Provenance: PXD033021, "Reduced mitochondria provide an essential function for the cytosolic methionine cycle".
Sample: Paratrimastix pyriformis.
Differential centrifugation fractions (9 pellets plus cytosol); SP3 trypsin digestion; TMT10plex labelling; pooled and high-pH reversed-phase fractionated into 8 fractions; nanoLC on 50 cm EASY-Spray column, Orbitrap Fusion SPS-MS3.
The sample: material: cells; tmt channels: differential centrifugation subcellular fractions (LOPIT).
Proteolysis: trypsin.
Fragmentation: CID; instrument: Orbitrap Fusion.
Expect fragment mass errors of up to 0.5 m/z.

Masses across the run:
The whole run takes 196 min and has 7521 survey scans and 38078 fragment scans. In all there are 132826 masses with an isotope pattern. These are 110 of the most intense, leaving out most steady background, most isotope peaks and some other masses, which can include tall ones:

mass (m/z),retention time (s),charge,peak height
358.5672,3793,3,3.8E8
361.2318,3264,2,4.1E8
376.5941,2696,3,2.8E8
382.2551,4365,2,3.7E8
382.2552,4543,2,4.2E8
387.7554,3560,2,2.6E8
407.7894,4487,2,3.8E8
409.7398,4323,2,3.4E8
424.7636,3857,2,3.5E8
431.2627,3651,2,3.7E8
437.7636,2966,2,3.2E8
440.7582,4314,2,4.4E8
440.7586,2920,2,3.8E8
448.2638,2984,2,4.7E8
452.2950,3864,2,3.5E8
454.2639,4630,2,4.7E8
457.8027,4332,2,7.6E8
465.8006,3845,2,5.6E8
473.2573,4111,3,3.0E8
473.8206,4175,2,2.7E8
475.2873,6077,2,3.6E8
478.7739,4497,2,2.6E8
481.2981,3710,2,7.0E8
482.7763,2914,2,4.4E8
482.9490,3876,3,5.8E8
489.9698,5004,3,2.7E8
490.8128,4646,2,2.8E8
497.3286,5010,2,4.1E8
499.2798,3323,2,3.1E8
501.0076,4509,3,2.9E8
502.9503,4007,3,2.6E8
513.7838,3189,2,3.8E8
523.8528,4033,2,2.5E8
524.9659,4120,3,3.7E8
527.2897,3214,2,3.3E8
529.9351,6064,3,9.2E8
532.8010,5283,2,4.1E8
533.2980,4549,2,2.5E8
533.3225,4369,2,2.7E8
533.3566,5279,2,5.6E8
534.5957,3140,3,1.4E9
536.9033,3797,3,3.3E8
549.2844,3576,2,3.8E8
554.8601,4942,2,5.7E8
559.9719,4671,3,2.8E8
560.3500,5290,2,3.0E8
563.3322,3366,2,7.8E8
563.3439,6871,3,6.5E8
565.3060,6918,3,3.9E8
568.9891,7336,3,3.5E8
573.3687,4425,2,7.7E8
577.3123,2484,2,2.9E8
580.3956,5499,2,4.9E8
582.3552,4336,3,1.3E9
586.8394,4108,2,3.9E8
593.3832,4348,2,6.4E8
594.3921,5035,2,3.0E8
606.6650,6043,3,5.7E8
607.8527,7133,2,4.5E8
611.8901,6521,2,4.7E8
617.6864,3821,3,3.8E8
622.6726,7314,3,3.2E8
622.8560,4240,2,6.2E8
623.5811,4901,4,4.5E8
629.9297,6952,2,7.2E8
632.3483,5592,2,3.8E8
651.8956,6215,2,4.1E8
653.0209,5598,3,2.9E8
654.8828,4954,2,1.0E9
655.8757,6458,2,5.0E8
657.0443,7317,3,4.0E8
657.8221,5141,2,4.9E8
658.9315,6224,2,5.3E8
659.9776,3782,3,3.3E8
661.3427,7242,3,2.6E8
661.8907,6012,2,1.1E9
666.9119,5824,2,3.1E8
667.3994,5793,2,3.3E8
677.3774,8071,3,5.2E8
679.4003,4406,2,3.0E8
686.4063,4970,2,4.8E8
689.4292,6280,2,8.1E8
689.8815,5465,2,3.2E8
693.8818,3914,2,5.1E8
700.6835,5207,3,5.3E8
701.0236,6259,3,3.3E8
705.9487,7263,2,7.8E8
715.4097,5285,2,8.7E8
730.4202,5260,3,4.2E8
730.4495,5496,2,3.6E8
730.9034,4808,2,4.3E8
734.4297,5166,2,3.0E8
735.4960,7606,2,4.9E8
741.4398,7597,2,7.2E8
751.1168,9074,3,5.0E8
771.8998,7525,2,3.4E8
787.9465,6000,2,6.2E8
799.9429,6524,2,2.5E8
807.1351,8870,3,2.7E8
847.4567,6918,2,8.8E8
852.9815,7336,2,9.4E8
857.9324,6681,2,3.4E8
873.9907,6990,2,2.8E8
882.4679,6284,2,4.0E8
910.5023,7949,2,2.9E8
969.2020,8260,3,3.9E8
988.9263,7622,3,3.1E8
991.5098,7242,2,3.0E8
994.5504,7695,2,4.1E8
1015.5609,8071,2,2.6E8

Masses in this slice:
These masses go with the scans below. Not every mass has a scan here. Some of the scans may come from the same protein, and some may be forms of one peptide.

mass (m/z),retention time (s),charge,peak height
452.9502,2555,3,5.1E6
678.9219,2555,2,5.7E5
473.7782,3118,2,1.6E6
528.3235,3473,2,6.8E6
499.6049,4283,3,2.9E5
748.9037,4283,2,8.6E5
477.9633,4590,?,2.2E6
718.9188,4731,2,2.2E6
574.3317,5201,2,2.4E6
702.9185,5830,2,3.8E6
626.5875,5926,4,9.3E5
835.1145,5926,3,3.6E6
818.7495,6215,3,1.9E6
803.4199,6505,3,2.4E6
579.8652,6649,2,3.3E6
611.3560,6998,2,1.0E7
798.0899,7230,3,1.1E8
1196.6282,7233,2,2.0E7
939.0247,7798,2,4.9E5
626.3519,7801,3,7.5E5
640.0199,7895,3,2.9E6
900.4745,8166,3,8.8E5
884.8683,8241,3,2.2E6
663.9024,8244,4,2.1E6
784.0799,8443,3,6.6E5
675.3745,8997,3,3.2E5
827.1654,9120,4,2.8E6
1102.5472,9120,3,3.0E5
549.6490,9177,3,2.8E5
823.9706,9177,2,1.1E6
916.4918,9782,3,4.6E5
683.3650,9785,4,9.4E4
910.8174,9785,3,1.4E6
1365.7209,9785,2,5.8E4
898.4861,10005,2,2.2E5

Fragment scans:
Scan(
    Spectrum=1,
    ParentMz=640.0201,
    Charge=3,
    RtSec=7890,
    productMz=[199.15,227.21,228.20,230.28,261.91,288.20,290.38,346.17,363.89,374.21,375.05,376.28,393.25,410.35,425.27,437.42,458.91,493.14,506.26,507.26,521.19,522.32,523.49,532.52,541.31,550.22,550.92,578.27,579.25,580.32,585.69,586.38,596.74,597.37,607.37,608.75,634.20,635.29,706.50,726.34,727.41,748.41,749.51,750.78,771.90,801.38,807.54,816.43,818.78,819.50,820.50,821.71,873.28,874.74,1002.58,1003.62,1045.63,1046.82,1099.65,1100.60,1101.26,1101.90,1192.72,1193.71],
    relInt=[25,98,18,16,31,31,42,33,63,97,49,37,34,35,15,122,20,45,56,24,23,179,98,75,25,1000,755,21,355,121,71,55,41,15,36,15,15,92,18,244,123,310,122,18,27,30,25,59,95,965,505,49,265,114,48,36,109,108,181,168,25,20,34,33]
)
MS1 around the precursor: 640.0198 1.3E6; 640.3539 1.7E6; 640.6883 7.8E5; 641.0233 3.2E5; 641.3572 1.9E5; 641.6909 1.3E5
Peptide: [+229.1629]-YLELAPEFFGPHLR
Certainty: 0.99
From: DNA-directed RNA polymerase II subunit RPB7 (PAPYR_3274, A0ABQ8UN72)
Explained peaks:
288.20 → y2
290.38 → y5^2+
363.89 → y6^2+
393.25 → b1
425.27 → y3
437.42 → y7^2+
506.26 → b2
507.26 → b2 isotope
522.32 → y4
541.31 → y9-H2O^2+
550.22 → y9^2+
579.25 → y5
580.32 → y5 isotope
585.69 → y10^2+
596.74 → b8^2+
607.37 → a3
635.29 → b3
726.34 → y6
727.41 → y6 isotope
748.41 → b4
749.51 → b4 isotope
801.38 → b5-H2O
819.50 → b5
820.50 → b5 isotope
873.28 → y7
1002.58 → y8
1003.62 → y8 isotope
1045.63 → b7
1099.65 → y9
1192.72 → b8

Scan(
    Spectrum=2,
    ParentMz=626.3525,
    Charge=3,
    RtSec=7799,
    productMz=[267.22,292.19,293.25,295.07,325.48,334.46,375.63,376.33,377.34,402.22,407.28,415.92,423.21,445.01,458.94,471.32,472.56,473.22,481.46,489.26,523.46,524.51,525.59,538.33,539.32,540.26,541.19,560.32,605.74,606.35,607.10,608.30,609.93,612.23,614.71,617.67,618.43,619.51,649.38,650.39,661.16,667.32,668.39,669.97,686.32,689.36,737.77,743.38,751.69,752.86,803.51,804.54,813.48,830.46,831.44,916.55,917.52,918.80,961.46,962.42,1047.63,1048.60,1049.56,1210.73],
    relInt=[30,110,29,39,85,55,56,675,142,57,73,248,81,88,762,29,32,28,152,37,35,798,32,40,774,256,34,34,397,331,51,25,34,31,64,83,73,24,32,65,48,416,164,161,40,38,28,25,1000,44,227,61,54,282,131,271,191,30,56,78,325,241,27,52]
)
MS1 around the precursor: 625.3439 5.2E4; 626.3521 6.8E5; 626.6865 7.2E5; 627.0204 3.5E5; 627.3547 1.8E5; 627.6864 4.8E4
Peptide: [+229.1629]-QIFANIMYQYK[+229.1629]
Certainty: 0.99
From: Proteasome subunit beta (PAPYR_3641, A0ABQ8URA7)
Explained peaks:
376.33 → y1
377.34 → y1 isotope
402.22 → b5^2+
415.92 → y4^2+
458.94 → b6^2+
471.32 → b2
481.46 → y5^2+
524.51 → b7^2+
539.32 → y2
540.26 → y2 isotope
605.74 → b8^2+
649.38 → y3-H2O
650.39 → y3-NH3
667.32 → y3
668.39 → y3 isotope
669.97 → b9^2+
689.36 → b4
751.69 → b10^2+
803.51 → b5
804.54 → b5 isotope
813.48 → y4-NH3
830.46 → y4
831.44 → y4 isotope
916.55 → b6
917.52 → b6 isotope
961.46 → y5
1047.63 → b7
1048.60 → b7 isotope
1210.73 → b8

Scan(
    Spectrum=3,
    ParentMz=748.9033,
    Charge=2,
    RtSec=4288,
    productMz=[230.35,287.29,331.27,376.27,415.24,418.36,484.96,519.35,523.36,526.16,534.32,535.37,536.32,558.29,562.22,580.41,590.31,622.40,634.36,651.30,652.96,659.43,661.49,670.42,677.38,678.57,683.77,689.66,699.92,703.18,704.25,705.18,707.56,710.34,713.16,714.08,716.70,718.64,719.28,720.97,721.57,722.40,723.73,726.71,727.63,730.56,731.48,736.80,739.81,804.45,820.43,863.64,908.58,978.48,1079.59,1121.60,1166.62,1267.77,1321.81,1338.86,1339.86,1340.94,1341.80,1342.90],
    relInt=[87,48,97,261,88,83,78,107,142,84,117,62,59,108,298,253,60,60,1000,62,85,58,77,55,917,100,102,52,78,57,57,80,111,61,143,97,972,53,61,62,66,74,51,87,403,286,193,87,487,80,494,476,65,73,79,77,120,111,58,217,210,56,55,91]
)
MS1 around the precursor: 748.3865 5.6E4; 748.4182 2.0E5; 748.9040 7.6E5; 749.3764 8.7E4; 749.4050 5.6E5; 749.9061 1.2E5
Peptide: [+229.1629]-TSTDDAPGFK[+229.1629]
Certainty: 0.99
From: Protein transport protein Sec61 subunit beta (PAPYR_7685, A0ABQ8UJI8)
Explained peaks:
331.27 → b1
376.27 → y1
418.36 → b2
519.35 → b3
523.36 → y2
580.41 → y3
634.36 → b4
659.43 → y4-H2O
677.38 → y4
678.57 → y4 isotope
739.81 → p-H2O^2+
820.43 → b6
863.64 → y6
978.48 → y7
1079.59 → y8
1121.60 → b9
1166.62 → y9

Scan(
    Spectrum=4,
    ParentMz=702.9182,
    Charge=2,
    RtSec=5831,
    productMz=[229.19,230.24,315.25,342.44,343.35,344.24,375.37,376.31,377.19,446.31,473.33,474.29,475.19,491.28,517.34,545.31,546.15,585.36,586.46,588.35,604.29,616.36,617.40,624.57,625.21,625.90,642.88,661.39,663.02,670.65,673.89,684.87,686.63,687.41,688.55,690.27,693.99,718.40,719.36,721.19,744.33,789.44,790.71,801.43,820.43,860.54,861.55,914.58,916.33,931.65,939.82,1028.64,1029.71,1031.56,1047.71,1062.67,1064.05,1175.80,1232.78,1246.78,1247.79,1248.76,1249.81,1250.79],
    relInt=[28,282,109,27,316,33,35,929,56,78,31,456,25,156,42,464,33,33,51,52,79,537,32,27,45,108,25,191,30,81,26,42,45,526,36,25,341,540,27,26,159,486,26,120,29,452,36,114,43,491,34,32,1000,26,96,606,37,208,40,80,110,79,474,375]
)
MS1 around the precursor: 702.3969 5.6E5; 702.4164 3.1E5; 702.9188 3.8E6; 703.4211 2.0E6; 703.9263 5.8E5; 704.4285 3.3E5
Peptide: [+229.1629]-LMAAAGGLDK[+229.1629]
Certainty: 0.99
From: U4/U6 small nuclear ribonucleoprotein Prp31 (PAPYR_12035, A0ABQ8U6K0)
Explained peaks:
315.25 → a1
343.35 → b1
376.31 → y1
377.19 → y1 isotope
446.31 → a2
473.33 → y2-H2O
474.29 → b2
475.19 → b2 isotope
491.28 → y2
517.34 → a3
545.31 → b3
546.15 → b3 isotope
586.46 → y3-H2O
588.35 → a4
604.29 → y3
616.36 → b4
617.40 → b4 isotope
661.39 → y4
687.41 → b5
688.55 → b5 isotope
693.99 → p-H2O^2+
718.40 → y5
719.36 → y5 isotope
744.33 → b6
789.44 → y6
801.43 → b7
860.54 → y7
861.55 → y7 isotope
914.58 → b8
931.65 → y8
1062.67 → y9

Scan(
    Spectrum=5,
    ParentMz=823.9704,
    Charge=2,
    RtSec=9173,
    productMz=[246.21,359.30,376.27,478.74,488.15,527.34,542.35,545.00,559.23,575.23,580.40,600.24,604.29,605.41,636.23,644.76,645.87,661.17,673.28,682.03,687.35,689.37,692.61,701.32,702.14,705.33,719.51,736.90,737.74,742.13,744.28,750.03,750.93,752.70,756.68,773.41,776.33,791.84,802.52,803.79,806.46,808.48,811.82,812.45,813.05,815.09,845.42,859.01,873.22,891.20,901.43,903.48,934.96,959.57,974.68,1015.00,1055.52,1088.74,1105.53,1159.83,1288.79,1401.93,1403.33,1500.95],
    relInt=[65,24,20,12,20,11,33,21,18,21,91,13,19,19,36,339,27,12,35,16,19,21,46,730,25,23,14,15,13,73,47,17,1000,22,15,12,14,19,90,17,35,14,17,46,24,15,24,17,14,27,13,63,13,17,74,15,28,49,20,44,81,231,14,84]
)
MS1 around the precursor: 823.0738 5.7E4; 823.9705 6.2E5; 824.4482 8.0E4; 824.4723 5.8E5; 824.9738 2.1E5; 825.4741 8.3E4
Peptide: [+229.1629]-ALQFLTANAEIVQ
Certainty: 0.99
From: Coatomer subunit beta (PAPYR_2611, A0ABQ8US33)
Explained peaks:
246.21 → y2
359.30 → y3
488.15 → y4
673.28 → y6
689.37 → b4
744.28 → y7
802.52 → b5
845.42 → y8
903.48 → b6
974.68 → b7
1088.74 → b8
1159.83 → b9
1288.79 → b10
1401.93 → b11
1500.95 → b12

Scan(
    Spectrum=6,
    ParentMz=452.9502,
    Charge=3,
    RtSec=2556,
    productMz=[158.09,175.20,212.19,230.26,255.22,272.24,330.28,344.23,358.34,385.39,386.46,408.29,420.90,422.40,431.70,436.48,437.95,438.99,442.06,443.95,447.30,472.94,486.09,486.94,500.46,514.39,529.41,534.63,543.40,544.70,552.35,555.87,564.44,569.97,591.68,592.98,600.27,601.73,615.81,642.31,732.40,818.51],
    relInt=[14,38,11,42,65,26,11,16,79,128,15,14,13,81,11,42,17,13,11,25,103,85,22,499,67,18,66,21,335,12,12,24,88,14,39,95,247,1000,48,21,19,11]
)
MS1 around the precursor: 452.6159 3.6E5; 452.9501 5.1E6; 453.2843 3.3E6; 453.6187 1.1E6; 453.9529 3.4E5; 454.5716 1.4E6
Peptide: [+229.1629]-QK[+229.1629]QELPR
Certainty: 0.99
From: Ribosome biogenesis protein NOP53 (PAPYR_3600, A0ABQ8UM05)
Explained peaks:
175.20 → y1
255.22 → y2-NH3
272.24 → y2
358.34 → b1
385.39 → y3
386.46 → y3 isotope
422.40 → b3^2+
447.30 → p-H2O^3+
486.94 → b4^2+
500.46 → y6^2+
514.39 → y4
543.40 → b5^2+
642.31 → y5

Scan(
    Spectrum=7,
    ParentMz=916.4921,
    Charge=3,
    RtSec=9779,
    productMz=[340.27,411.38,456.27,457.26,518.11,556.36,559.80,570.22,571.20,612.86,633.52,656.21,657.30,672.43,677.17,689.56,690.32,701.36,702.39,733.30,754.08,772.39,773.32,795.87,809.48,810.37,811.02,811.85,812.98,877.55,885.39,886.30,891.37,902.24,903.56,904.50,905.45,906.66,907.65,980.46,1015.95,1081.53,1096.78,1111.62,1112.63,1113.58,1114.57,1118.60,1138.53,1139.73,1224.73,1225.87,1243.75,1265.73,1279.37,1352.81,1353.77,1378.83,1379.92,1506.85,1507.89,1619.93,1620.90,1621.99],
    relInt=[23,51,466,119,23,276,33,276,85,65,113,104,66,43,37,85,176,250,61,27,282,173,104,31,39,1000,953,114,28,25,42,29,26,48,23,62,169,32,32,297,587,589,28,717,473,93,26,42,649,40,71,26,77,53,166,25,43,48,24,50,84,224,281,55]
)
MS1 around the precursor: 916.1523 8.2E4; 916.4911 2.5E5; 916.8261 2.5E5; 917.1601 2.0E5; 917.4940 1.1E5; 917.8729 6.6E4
Peptide: [+229.1629]-SGAGGITESEFLQIPELAM[+15.9949]N[+0.9840]PLAR
Certainty: 0.70
Other possibilities: [+229.1629]-SGAGGITESEFLQIPELAM[+15.9949]NPLAR picked at isotope +1, probability 0.15
The extra dalton could be deamidation or an isotope peak.
From: Calcineurin subunit B (PAPYR_6923, A0ABQ8UJF0)
Explained peaks (best match):
456.27 → y4
457.26 → y4 isotope
633.52 → b11^2+
672.43 → b6
690.32 → b12^2+
701.36 → y6-NH3
702.39 → y6-NH3 isotope
754.08 → b13^2+
772.39 → y7-NH3
810.37 → b14^2+
980.46 → b17^2+
1015.95 → b18^2+
1111.62 → y10-NH3
1112.63 → y10-NH3 isotope
1118.60 → b10
1265.73 → b11
1378.83 → b12
1379.92 → b12 isotope
1506.85 → b13
1619.93 → b14
1620.90 → b14 isotope

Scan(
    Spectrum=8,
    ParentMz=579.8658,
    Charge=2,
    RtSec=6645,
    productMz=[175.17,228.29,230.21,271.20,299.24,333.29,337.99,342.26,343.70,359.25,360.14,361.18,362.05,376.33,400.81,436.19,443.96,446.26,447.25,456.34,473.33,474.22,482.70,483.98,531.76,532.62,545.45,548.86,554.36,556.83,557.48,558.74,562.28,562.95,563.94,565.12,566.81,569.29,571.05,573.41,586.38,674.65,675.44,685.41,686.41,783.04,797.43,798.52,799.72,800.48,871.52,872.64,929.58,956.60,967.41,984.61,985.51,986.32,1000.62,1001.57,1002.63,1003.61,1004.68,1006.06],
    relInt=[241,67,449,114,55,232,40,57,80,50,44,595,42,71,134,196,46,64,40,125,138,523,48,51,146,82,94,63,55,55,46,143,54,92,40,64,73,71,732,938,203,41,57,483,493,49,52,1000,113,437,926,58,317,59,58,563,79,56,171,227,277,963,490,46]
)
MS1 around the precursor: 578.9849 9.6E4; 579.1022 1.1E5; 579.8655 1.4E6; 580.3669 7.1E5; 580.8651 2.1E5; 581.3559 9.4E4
Peptide: [+229.1629]-MLVINALR
Certainty: 0.99
From: Coatomer subunit beta (PAPYR_2611, A0ABQ8US33)
Explained peaks:
175.17 → y1
271.20 → y2-NH3
333.29 → a1
342.26 → y3-NH3
359.25 → y3
361.18 → b1
362.05 → b1 isotope
446.26 → a2
456.34 → b2-H2O or y4-NH3
473.33 → y4
474.22 → b2
545.45 → a3
569.29 → y5-NH3
571.05 → p-H2O^2+
573.41 → b3
586.38 → y5
685.41 → y6
686.41 → b4
798.52 → y7
799.72 → y7 isotope
800.48 → b5
871.52 → b6
872.64 → b6 isotope
956.60 → a7
984.61 → b7
985.51 → b7 isotope

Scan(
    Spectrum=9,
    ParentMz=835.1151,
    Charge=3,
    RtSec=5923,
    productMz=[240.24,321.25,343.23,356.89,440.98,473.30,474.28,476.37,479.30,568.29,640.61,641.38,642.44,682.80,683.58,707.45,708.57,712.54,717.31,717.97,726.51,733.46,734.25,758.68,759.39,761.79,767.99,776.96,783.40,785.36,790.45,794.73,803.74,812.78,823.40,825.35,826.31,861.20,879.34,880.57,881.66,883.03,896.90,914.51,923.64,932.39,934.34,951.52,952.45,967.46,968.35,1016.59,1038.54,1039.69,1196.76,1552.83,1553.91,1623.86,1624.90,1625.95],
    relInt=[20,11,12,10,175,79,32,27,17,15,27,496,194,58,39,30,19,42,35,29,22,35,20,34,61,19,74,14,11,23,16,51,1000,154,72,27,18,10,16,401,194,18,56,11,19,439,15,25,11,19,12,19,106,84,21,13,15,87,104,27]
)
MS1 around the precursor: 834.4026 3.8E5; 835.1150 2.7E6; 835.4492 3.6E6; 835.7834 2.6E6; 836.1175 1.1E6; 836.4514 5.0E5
Peptide: [+229.1629]-IMADGSYAPQTSTAPAAPAPK[+229.1629]
Certainty: 0.99
From: Coatomer subunit beta (PAPYR_2611, A0ABQ8US33)
Explained peaks:
343.23 → b1
440.98 → y7^2+
473.30 → y2
476.37 → y8^2+
641.38 → y4
642.44 → y4 isotope
682.80 → b11^2+
712.54 → y5
726.51 → b12^2+
733.46 → y13^2+
767.99 → b13-H2O^2+
803.74 → b14-H2O^2+
812.78 → b14^2+
880.57 → y7
881.66 → y7 isotope
896.90 → b16^2+
932.39 → b17^2+
951.52 → y8
952.45 → y8 isotope
967.46 → b7
968.35 → b7 isotope
1038.54 → b8
1039.69 → b8 isotope
1552.83 → b13
1553.91 → b13 isotope
1623.86 → b14
1624.90 → b14 isotope

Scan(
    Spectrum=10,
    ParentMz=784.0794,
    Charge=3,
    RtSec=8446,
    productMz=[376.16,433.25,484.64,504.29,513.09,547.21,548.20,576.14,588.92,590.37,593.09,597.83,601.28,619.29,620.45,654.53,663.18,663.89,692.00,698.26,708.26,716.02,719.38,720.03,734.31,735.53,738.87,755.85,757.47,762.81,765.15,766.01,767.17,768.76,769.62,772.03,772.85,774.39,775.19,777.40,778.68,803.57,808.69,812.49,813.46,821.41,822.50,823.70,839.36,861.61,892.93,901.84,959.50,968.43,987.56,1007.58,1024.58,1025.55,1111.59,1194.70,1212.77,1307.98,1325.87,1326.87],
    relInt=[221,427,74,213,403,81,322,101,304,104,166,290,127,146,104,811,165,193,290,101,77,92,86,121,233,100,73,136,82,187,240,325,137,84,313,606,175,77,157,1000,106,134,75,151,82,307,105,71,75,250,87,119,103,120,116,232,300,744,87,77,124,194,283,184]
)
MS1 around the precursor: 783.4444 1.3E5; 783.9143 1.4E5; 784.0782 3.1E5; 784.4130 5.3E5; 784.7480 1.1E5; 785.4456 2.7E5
Peptide: [+229.1629]-LLLEYYSTIGM[+15.9949]SDADGK[+229.1629]
Certainty: 0.99
From: Coatomer subunit beta (PAPYR_2611, A0ABQ8US33)
Explained peaks:
376.16 → y1
433.25 → y2
484.64 → y7^2+
513.09 → y8^2+
548.20 → y3
597.83 → b8-H2O^2+
601.28 → y4-H2O
619.29 → y4
654.53 → b9-H2O^2+
692.00 → b10^2+
698.26 → b4
734.31 → y5
821.41 → y6
822.50 → y6 isotope
861.61 → b5
892.93 → b14-H2O^2+
901.84 → b14^2+
959.50 → b15^2+
968.43 → y7
1024.58 → b6
1025.55 → y8
1111.59 → b7
1194.70 → b8-H2O
1212.77 → b8
1325.87 → b9
1326.87 → b9 isotope

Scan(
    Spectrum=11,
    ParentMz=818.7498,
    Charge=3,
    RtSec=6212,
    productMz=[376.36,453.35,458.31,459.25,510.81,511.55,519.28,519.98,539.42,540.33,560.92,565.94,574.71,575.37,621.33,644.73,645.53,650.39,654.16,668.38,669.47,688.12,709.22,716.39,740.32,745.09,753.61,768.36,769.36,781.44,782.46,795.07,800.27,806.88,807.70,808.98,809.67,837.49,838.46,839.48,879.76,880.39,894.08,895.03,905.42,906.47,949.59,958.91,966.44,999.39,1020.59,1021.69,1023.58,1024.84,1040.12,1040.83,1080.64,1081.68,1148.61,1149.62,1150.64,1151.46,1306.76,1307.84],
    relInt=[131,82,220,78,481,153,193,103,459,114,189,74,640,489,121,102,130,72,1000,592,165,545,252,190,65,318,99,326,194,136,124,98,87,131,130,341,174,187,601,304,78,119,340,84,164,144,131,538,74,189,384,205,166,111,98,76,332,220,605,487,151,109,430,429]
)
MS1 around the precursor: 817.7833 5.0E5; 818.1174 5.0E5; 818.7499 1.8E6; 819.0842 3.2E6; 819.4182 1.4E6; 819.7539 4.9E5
Peptide: [+229.1629]-LDYFHDQPEGGQGLEYK[+229.1629]
Certainty: 0.99
From: U4/U6 small nuclear ribonucleoprotein Prp31 (PAPYR_12035, A0ABQ8U6K0)
Explained peaks:
376.36 → y1
453.35 → b5^2+
458.31 → b2
459.25 → b2 isotope
510.81 → b6^2+
539.42 → y2
540.33 → y2 isotope
565.94 → b7-H2O^2+
621.33 → b3
650.39 → y3-H2O
654.16 → y10^2+
668.38 → y3
669.47 → y3 isotope
688.12 → b9^2+
716.39 → b10^2+
745.09 → b11^2+
768.36 → b4
769.36 → b4 isotope
781.44 → y4
808.98 → b12^2+
837.49 → b13^2+
838.46 → y5
839.48 → y5 isotope
894.08 → b14^2+
905.42 → b5
949.59 → y6-NH3 or b15-H2O^2+
958.91 → b15^2+
966.44 → y6
999.39 → y15^2+
1020.59 → b6
1021.69 → b6 isotope
1023.58 → y7
1040.12 → b16^2+
1080.64 → y8
1081.68 → y8 isotope
1148.61 → b7
1149.62 → b7 isotope
1306.76 → y10
1307.84 → y10 isotope

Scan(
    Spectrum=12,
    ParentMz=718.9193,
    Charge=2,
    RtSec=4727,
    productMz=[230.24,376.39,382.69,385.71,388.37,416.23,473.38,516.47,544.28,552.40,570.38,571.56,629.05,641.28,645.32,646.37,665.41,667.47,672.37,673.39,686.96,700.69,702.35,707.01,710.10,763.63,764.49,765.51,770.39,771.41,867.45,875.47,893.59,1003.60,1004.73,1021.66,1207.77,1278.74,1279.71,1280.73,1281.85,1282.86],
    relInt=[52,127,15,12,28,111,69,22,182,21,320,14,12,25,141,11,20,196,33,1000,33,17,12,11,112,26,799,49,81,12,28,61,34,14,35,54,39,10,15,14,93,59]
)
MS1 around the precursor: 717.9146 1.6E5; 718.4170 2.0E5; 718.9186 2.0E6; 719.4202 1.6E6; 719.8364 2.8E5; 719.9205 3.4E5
Peptide: [+229.1629]-WQEPPPPK[+229.1629]
Certainty: 0.99
From: U4/U6 small nuclear ribonucleoprotein Prp31 (PAPYR_12035, A0ABQ8U6K0)
Explained peaks:
376.39 → y1
388.37 → a1
416.23 → b1
473.38 → y2
516.47 → a2
544.28 → b2
552.40 → y3-H2O
570.38 → y3
571.56 → y3 isotope
645.32 → a3
667.47 → y4
673.39 → b3
710.10 → p-H2O^2+
764.49 → y5
765.51 → y5 isotope
770.39 → b4
771.41 → b4 isotope
867.45 → b5
875.47 → y6-H2O
893.59 → y6
1003.60 → y7-H2O
1021.66 → y7

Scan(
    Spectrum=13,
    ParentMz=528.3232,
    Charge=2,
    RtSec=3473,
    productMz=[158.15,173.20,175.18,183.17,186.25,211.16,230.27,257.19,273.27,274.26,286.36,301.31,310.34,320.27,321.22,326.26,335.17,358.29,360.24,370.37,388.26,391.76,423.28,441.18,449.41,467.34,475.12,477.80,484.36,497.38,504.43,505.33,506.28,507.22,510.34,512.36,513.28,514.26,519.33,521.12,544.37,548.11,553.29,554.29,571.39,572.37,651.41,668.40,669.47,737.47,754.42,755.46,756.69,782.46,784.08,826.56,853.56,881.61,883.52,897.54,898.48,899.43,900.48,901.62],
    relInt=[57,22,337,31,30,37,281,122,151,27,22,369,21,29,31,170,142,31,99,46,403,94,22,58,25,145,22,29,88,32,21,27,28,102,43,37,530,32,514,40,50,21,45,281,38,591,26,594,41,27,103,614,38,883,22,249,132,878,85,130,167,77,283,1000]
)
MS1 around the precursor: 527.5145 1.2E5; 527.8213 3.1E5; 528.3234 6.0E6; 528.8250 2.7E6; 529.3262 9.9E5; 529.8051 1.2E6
Peptide: [+229.1629]-ASPSPLVR
Certainty: 0.99
From: Ribosome biogenesis protein NOP53 (PAPYR_3600, A0ABQ8UM05)
Explained peaks:
158.15 → y1-NH3
175.18 → y1
257.19 → y2-NH3
273.27 → a1
274.26 → y2
301.31 → b1
360.24 → a2
388.26 → b2
467.34 → b3-H2O or y4-NH3
484.36 → y4
519.33 → p-H2O^2+
544.37 → a4
553.29 → y5-H2O
554.29 → b4-H2O or y5-NH3
571.39 → y5
572.37 → b4
668.40 → y6
737.47 → y7-H2O
755.46 → y7
782.46 → b6
853.56 → a7
881.61 → b7

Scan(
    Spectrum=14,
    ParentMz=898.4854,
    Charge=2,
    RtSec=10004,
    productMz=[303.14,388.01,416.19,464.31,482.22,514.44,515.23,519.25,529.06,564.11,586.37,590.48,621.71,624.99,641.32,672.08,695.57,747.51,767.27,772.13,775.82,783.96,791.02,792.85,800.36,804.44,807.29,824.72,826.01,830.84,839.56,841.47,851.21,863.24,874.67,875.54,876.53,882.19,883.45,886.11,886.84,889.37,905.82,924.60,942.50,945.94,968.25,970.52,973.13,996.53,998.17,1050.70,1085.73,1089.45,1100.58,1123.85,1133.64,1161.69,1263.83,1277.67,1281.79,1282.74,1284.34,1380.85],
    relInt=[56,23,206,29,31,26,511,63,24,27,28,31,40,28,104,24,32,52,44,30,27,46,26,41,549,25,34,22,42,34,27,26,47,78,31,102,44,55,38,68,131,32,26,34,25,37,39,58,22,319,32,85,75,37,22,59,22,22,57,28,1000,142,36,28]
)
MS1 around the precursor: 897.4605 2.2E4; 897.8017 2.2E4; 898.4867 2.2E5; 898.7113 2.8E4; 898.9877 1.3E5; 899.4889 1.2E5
Peptide: [+42.0106]-MEIVPVDGIPLAGSTVR
Certainty: 0.99
From: G domain-containing protein (PAPYR_7810, A0ABQ8UC74)
Explained peaks:
303.14 → b2
416.19 → b3
515.23 → b4
519.25 → y5
641.32 → y13^2+
747.51 → y15^2+
800.36 → y8
883.45 → b8
970.52 → y10
996.53 → b9
1085.73 → y11
1277.67 → b12
1281.79 → y13
1282.74 → y13 isotope
1380.85 → y14

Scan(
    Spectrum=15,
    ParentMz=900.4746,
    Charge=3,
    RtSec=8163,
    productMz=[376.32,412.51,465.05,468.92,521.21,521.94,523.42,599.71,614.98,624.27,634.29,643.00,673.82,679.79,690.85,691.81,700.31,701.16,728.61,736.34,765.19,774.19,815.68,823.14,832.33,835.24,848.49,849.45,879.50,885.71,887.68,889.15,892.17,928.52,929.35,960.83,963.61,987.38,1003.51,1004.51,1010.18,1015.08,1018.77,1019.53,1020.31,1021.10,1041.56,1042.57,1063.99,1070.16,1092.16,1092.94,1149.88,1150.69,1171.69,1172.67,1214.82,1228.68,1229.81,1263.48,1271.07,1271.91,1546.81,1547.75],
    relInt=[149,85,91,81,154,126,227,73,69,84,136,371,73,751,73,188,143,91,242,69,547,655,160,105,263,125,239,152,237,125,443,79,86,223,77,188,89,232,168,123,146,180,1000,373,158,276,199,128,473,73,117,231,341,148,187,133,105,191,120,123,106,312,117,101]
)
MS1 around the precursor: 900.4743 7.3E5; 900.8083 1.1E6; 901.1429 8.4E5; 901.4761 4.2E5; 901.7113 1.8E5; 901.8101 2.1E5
Peptide: [+229.1629]-DIHLDIVYC[+57.0215]IGPAPAPSALEYR
Certainty: 0.90
From: Coatomer subunit beta (PAPYR_2611, A0ABQ8US33)
Explained peaks:
412.51 → b5^2+
468.92 → b6^2+
599.71 → b8^2+
614.98 → y12^2+
634.29 → y5-NH3
679.79 → b9^2+
736.34 → b10^2+
765.19 → b11^2+
835.24 → y7
1003.51 → y9
1004.51 → y9 isotope
1171.69 → y11
1172.67 → y11 isotope
1228.68 → y12
1229.81 → y12 isotope
1263.48 → b21^2+

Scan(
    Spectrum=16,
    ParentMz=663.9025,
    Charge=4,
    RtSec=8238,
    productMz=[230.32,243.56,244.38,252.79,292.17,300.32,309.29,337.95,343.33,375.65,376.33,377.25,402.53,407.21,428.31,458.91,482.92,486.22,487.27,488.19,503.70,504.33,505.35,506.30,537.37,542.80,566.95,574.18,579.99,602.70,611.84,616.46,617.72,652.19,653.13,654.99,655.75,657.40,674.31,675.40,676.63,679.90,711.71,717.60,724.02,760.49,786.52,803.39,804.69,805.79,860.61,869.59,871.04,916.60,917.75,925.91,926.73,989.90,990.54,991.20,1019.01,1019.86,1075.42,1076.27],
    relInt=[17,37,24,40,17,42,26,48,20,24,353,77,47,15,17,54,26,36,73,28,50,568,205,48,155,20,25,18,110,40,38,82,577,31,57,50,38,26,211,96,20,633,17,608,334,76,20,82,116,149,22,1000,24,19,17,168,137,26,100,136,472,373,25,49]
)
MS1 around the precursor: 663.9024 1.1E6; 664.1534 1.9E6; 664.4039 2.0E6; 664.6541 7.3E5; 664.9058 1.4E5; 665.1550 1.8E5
Peptide: [+229.1629]-IPVIRPLNVVDYQIEGLQK[+229.1629]
Certainty: 0.99
From: Ribosome biogenesis protein NOP53 (PAPYR_3600, A0ABQ8UM05)
Explained peaks:
252.79 → y2^2+
309.29 → y3^2+
337.95 → y4^2+
343.33 → b1
376.33 → y1
377.25 → y1 isotope
458.91 → y6^2+
504.33 → y2
505.35 → y2 isotope
566.95 → b8^2+
616.46 → b9^2+
617.72 → y3
674.31 → y4
675.40 → y4 isotope
786.52 → y5-NH3
803.39 → y5
916.60 → y6
925.91 → b14^2+
990.54 → b15^2+
1019.01 → b16^2+
1075.42 → b17^2+

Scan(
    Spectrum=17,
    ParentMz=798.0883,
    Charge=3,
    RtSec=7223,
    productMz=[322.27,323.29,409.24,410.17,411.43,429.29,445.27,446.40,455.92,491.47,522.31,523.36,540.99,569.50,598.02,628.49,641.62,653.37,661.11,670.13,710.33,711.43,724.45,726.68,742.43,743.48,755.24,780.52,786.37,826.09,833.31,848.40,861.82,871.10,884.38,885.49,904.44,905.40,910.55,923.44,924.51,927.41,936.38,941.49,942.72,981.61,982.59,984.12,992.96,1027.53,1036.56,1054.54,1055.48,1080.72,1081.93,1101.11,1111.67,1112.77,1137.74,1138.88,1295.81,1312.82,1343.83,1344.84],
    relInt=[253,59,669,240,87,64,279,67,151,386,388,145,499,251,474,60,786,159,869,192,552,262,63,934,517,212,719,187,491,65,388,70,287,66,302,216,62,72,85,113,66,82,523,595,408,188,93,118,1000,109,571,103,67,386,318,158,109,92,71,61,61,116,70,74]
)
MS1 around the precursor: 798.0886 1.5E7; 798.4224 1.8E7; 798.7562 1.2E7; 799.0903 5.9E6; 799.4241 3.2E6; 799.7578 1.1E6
Peptide: [+229.1629]-GSAPVTPAAVGGSGLGSSGMLSFR
Certainty: 0.99
From: Protein transport protein Sec61 subunit beta (PAPYR_7685, A0ABQ8UJI8)
Explained peaks:
322.27 → y2
409.24 → y3
410.17 → y3 isotope
445.27 → b3
446.40 → b3 isotope
455.92 → b8^2+
522.31 → y4
523.36 → y4 isotope
569.50 → b11^2+
598.02 → b12^2+
628.49 → y13^2+
641.62 → b13^2+
653.37 → y5
661.11 → b14-H2O^2+
670.13 → b14^2+
710.33 → y6
711.43 → y6 isotope
724.45 → b6-H2O
726.68 → b15^2+
742.43 → b6
743.48 → b6 isotope
755.24 → b16^2+
826.09 → y18^2+
884.38 → y8
885.49 → y8 isotope
910.55 → b8
923.44 → y9-H2O
936.38 → b20^2+
941.49 → y9
981.61 → b9
982.59 → b9 isotope
992.96 → b21^2+
1027.53 → b22-H2O^2+ or b22-NH3^2+
1054.54 → y10
1055.48 → y10 isotope
1080.72 → b10
1111.67 → y11
1112.77 → y11 isotope
1137.74 → b11
1138.88 → b11 isotope

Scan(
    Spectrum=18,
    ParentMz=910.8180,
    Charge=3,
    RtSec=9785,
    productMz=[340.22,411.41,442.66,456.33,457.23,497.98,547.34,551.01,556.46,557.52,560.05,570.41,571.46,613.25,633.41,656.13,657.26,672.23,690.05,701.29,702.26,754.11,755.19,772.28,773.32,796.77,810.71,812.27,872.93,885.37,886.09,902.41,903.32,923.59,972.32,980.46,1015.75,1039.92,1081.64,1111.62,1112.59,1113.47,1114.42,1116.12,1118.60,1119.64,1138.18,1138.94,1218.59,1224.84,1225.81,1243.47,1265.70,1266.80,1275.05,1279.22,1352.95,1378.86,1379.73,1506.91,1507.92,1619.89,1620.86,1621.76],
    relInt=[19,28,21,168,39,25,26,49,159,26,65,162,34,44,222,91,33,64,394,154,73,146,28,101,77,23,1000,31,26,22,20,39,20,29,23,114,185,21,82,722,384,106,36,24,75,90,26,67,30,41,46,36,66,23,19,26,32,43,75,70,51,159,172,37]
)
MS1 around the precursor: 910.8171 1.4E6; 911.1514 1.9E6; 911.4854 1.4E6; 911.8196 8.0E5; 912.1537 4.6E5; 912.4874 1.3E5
Peptide: [+229.1629]-SGAGGITESEFLQIPELAMNPLAR
Certainty: 0.99
From: Calcineurin subunit B (PAPYR_6923, A0ABQ8UJF0)
Explained peaks:
456.33 → y4
457.23 → y4 isotope
556.46 → y10^2+
570.41 → y5
571.46 → y5 isotope
633.41 → b11^2+
690.05 → b12^2+
701.29 → y6
702.26 → y6 isotope
754.11 → b13^2+
772.28 → y7
810.71 → b14^2+
902.41 → b8
903.32 → b8 isotope
923.59 → b16^2+
980.46 → b17^2+
1015.75 → b18^2+
1111.62 → y10
1112.59 → y10 isotope
1118.60 → b10
1138.18 → b20^2+
1224.84 → y11
1265.70 → b11
1266.80 → b11 isotope
1378.86 → b12
1506.91 → b13
1507.92 → b13 isotope
1619.89 → b14
1620.86 → b14 isotope

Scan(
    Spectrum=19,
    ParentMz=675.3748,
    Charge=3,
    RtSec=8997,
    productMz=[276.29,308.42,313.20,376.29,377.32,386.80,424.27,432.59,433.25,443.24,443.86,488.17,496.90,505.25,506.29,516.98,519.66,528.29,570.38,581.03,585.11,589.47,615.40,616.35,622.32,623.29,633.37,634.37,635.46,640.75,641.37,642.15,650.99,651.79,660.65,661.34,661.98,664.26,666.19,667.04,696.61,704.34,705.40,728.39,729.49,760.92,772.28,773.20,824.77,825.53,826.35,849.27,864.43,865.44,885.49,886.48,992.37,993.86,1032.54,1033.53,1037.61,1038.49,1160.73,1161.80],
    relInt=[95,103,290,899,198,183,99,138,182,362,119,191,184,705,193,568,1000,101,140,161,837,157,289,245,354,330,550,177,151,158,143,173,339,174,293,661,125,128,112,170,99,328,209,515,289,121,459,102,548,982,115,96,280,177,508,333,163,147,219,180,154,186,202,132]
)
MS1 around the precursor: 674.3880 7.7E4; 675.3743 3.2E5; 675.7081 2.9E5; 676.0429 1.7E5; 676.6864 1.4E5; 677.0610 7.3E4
Peptide: [+229.1629]-NALLMLFQC[+57.0215]AQEK[+229.1629]
Certainty: 0.99
From: Coatomer subunit beta (PAPYR_2611, A0ABQ8US33)
Explained peaks:
376.29 → y1
377.32 → y1 isotope
443.24 → b6^2+
496.90 → y6^2+
505.25 → y2
506.29 → y2 isotope
516.98 → b7^2+
528.29 → b3
570.38 → y7^2+
581.03 → b8^2+
633.37 → y3
634.37 → y3 isotope
641.37 → b4
661.34 → b9^2+
696.61 → b10^2+
704.34 → y4
772.28 → b5
773.20 → b5 isotope
824.77 → b12^2+
864.43 → y5
865.44 → y5 isotope
885.49 → b6
886.48 → b6 isotope
992.37 → y6
1032.54 → b7
1033.53 → b7 isotope
1160.73 → b8
1161.80 → b8 isotope

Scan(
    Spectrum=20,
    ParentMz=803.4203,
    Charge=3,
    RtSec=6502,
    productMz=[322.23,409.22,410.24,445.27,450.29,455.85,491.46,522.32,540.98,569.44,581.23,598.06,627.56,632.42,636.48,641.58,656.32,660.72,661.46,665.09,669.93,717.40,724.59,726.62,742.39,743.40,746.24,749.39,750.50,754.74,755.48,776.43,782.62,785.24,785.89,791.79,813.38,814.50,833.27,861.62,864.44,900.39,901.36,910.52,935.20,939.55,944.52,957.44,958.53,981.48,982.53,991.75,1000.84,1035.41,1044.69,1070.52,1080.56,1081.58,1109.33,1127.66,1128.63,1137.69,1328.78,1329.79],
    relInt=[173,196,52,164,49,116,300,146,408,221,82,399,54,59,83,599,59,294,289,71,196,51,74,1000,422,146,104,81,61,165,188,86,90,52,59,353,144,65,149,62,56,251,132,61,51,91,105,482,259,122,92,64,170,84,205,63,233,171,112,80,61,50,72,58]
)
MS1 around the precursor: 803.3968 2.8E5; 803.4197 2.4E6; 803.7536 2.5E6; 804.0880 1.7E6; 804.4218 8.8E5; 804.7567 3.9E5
Against scan 17, the neutral mass is about 16.00 Da heavier. The peaks in common include scan 17's b11^2+, b12^2+, b13^2+, b14^2+, b15^2+, y2, y3 and y4. Moved by the same mass, divided by the ion's charge: scan 17's b21^2+ to 1000.84, y8 to 900.39, y9 to 957.44, y10 to 1070.52, y11 to 1127.66.
Peptide: [+229.1629]-GSAPVTPAAVGGSGLGSSGM[+15.9949]LSFR
Certainty: 0.99
From: Protein transport protein Sec61 subunit beta (PAPYR_7685, A0ABQ8UJI8)
Explained peaks:
322.23 → y2
409.22 → y3
410.24 → y3 isotope
445.27 → b3
455.85 → b8^2+
491.46 → b9^2+
522.32 → y4
540.98 → b10^2+
569.44 → b11^2+
598.06 → b12^2+
632.42 → b13-H2O^2+
636.48 → y13^2+
641.58 → b13^2+
665.09 → y14^2+
669.93 → b14^2+
717.40 → b15-H2O^2+
726.62 → b15^2+
742.39 → b6
743.40 → b6 isotope
776.43 → y17-H2O^2+
813.38 → y7
814.50 → y7 isotope
861.62 → b19-H2O^2+
900.39 → y8
901.36 → y8 isotope
910.52 → b8
935.20 → b20-H2O^2+
957.44 → y9
958.53 → y9 isotope
981.48 → b9
991.75 → b21-H2O^2+
1000.84 → b21^2+
1070.52 → y10
1080.56 → b10
1081.58 → b10 isotope
1127.66 → y11
1128.63 → y11 isotope
1137.69 → b11

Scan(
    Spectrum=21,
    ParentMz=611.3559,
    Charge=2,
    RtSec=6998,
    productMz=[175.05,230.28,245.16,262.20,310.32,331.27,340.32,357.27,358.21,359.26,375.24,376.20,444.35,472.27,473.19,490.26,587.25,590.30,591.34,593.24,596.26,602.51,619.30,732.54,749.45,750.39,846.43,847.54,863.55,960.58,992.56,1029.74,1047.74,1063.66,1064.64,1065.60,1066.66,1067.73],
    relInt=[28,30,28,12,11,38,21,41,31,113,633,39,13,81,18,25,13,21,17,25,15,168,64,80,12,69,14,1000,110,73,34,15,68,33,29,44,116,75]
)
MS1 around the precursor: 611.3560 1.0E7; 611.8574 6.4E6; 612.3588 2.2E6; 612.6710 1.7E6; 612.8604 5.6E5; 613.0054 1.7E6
Peptide: [+229.1629]-EIFLDLSR
Certainty: 0.99
From: Coatomer subunit beta (PAPYR_2611, A0ABQ8US33)
Explained peaks:
175.05 → y1
245.16 → y2-NH3
262.20 → y2
331.27 → a1
357.27 → y3-H2O
359.26 → b1
375.24 → y3
376.20 → y3 isotope
444.35 → a2
472.27 → b2 or y4-H2O
490.26 → y4
602.51 → p-H2O^2+
619.30 → b3
732.54 → b4
750.39 → y6
847.54 → b5
863.55 → y7
960.58 → b6
1047.74 → b7

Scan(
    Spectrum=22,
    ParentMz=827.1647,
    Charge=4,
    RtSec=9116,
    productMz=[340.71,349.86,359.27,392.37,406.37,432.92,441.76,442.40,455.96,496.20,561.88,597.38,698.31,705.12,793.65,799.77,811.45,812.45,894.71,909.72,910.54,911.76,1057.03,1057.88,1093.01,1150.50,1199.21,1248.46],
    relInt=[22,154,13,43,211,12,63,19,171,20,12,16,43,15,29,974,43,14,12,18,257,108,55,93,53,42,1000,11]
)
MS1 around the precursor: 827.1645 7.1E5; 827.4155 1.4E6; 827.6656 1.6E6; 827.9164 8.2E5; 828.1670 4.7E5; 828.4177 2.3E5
Peptide: [+229.1629]-EHSDLVPDAPDLIYALLAEEHDGLC[+57.0215]QR
Certainty: 0.90
From: Coatomer subunit beta (PAPYR_2611, A0ABQ8US33)
Explained peaks:
340.71 → b4-H2O^2+
349.86 → b4^2+
359.27 → b1
406.37 → b5^2+
455.96 → b6^2+
698.31 → b4
799.77 → y21^3+
811.45 → b5
812.45 → b5 isotope
910.54 → b6
1057.03 → y18^2+
1093.01 → y19^2+
1150.50 → y20^2+

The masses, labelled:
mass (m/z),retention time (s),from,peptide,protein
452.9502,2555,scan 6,[+229.1629]-QK[+229.1629]QELPR,Ribosome biogenesis protein NOP53 (A0ABQ8UM05)
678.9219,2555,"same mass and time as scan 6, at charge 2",[+229.1629]-QK[+229.1629]QELPR,Ribosome biogenesis protein NOP53 (A0ABQ8UM05)
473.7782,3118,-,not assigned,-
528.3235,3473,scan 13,[+229.1629]-ASPSPLVR,Ribosome biogenesis protein NOP53 (A0ABQ8UM05)
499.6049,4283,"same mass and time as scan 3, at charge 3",[+229.1629]-TSTDDAPGFK[+229.1629],Protein transport protein Sec61 subunit beta (A0ABQ8UJI8)
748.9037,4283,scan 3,[+229.1629]-TSTDDAPGFK[+229.1629],Protein transport protein Sec61 subunit beta (A0ABQ8UJI8)
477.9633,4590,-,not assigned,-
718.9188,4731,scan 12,[+229.1629]-WQEPPPPK[+229.1629],U4/U6 small nuclear ribonucleoprotein Prp31 (A0ABQ8U6K0)
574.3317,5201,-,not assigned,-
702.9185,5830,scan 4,[+229.1629]-LMAAAGGLDK[+229.1629],U4/U6 small nuclear ribonucleoprotein Prp31 (A0ABQ8U6K0)
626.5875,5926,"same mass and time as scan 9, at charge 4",[+229.1629]-IMADGSYAPQTSTAPAAPAPK[+229.1629],Coatomer subunit beta (A0ABQ8US33)
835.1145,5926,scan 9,[+229.1629]-IMADGSYAPQTSTAPAAPAPK[+229.1629],Coatomer subunit beta (A0ABQ8US33)
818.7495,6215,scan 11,[+229.1629]-LDYFHDQPEGGQGLEYK[+229.1629],U4/U6 small nuclear ribonucleoprotein Prp31 (A0ABQ8U6K0)
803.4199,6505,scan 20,[+229.1629]-GSAPVTPAAVGGSGLGSSGM[+15.9949]LSFR,Protein transport protein Sec61 subunit beta (A0ABQ8UJI8)
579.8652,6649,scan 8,[+229.1629]-MLVINALR,Coatomer subunit beta (A0ABQ8US33)
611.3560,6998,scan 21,[+229.1629]-EIFLDLSR,Coatomer subunit beta (A0ABQ8US33)
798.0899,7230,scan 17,[+229.1629]-GSAPVTPAAVGGSGLGSSGMLSFR,Protein transport protein Sec61 subunit beta (A0ABQ8UJI8)
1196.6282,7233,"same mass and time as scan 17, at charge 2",[+229.1629]-GSAPVTPAAVGGSGLGSSGMLSFR,Protein transport protein Sec61 subunit beta (A0ABQ8UJI8)
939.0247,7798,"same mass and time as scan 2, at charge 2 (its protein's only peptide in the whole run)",[+229.1629]-QIFANIMYQYK[+229.1629],Proteasome subunit beta (A0ABQ8URA7) (rests on one peptide)
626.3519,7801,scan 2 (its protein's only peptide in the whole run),[+229.1629]-QIFANIMYQYK[+229.1629],Proteasome subunit beta (A0ABQ8URA7) (rests on one peptide)
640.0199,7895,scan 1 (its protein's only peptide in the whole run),[+229.1629]-YLELAPEFFGPHLR,DNA-directed RNA polymerase II subunit RPB7 (A0ABQ8UN72) (rests on one peptide)
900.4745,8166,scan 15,[+229.1629]-DIHLDIVYC[+57.0215]IGPAPAPSALEYR,Coatomer subunit beta (A0ABQ8US33)
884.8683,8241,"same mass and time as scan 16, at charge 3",[+229.1629]-IPVIRPLNVVDYQIEGLQK[+229.1629],Ribosome biogenesis protein NOP53 (A0ABQ8UM05)
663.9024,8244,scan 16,[+229.1629]-IPVIRPLNVVDYQIEGLQK[+229.1629],Ribosome biogenesis protein NOP53 (A0ABQ8UM05)
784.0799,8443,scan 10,[+229.1629]-LLLEYYSTIGM[+15.9949]SDADGK[+229.1629],Coatomer subunit beta (A0ABQ8US33)
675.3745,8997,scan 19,[+229.1629]-NALLMLFQC[+57.0215]AQEK[+229.1629],Coatomer subunit beta (A0ABQ8US33)
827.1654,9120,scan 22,[+229.1629]-EHSDLVPDAPDLIYALLAEEHDGLC[+57.0215]QR,Coatomer subunit beta (A0ABQ8US33)
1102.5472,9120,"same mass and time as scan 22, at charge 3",[+229.1629]-EHSDLVPDAPDLIYALLAEEHDGLC[+57.0215]QR,Coatomer subunit beta (A0ABQ8US33)
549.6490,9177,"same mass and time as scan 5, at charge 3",[+229.1629]-ALQFLTANAEIVQ,Coatomer subunit beta (A0ABQ8US33)
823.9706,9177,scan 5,[+229.1629]-ALQFLTANAEIVQ,Coatomer subunit beta (A0ABQ8US33)
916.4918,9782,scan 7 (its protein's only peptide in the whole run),[+229.1629]-SGAGGITESEFLQIPELAM[+15.9949]N[+0.9840]PLAR (uncertain),Calcineurin subunit B (A0ABQ8UJF0) (rests on one peptide)
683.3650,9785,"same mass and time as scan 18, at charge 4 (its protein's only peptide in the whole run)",[+229.1629]-SGAGGITESEFLQIPELAMNPLAR,Calcineurin subunit B (A0ABQ8UJF0) (rests on one peptide)
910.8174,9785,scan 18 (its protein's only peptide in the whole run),[+229.1629]-SGAGGITESEFLQIPELAMNPLAR,Calcineurin subunit B (A0ABQ8UJF0) (rests on one peptide)
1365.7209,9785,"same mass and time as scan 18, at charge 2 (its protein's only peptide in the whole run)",[+229.1629]-SGAGGITESEFLQIPELAMNPLAR,Calcineurin subunit B (A0ABQ8UJF0) (rests on one peptide)
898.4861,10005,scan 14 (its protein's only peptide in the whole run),[+42.0106]-MEIVPVDGIPLAGSTVR,G domain-containing protein (A0ABQ8UC74) (rests on one peptide)

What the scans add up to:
- Scans 3, 17 and 20: 2 peptides of Protein transport protein Sec61 subunit beta (PAPYR_7685, A0ABQ8UJI8). These scans cover residues 629-662 of its 689 residues.
- Scans 4, 11 and 12: 3 peptides of U4/U6 small nuclear ribonucleoprotein Prp31 (PAPYR_12035, A0ABQ8U6K0). These scans cover residues 20-29, 138-154 and 164-171 of its 334 residues.
- Scans 5, 8, 9, 10, 15, 19, 21 and 22: 8 peptides of Coatomer subunit beta (PAPYR_2611, A0ABQ8US33). These scans cover residues 62-78, 150-202, 396-403, 528-548, 663-670 and 852-873 of its 1014 residues.
- Scans 6, 13 and 16: 3 peptides of Ribosome biogenesis protein NOP53 (PAPYR_3600, A0ABQ8UM05). These scans cover residues 303-310, 354-372 and 431-437 of its 550 residues.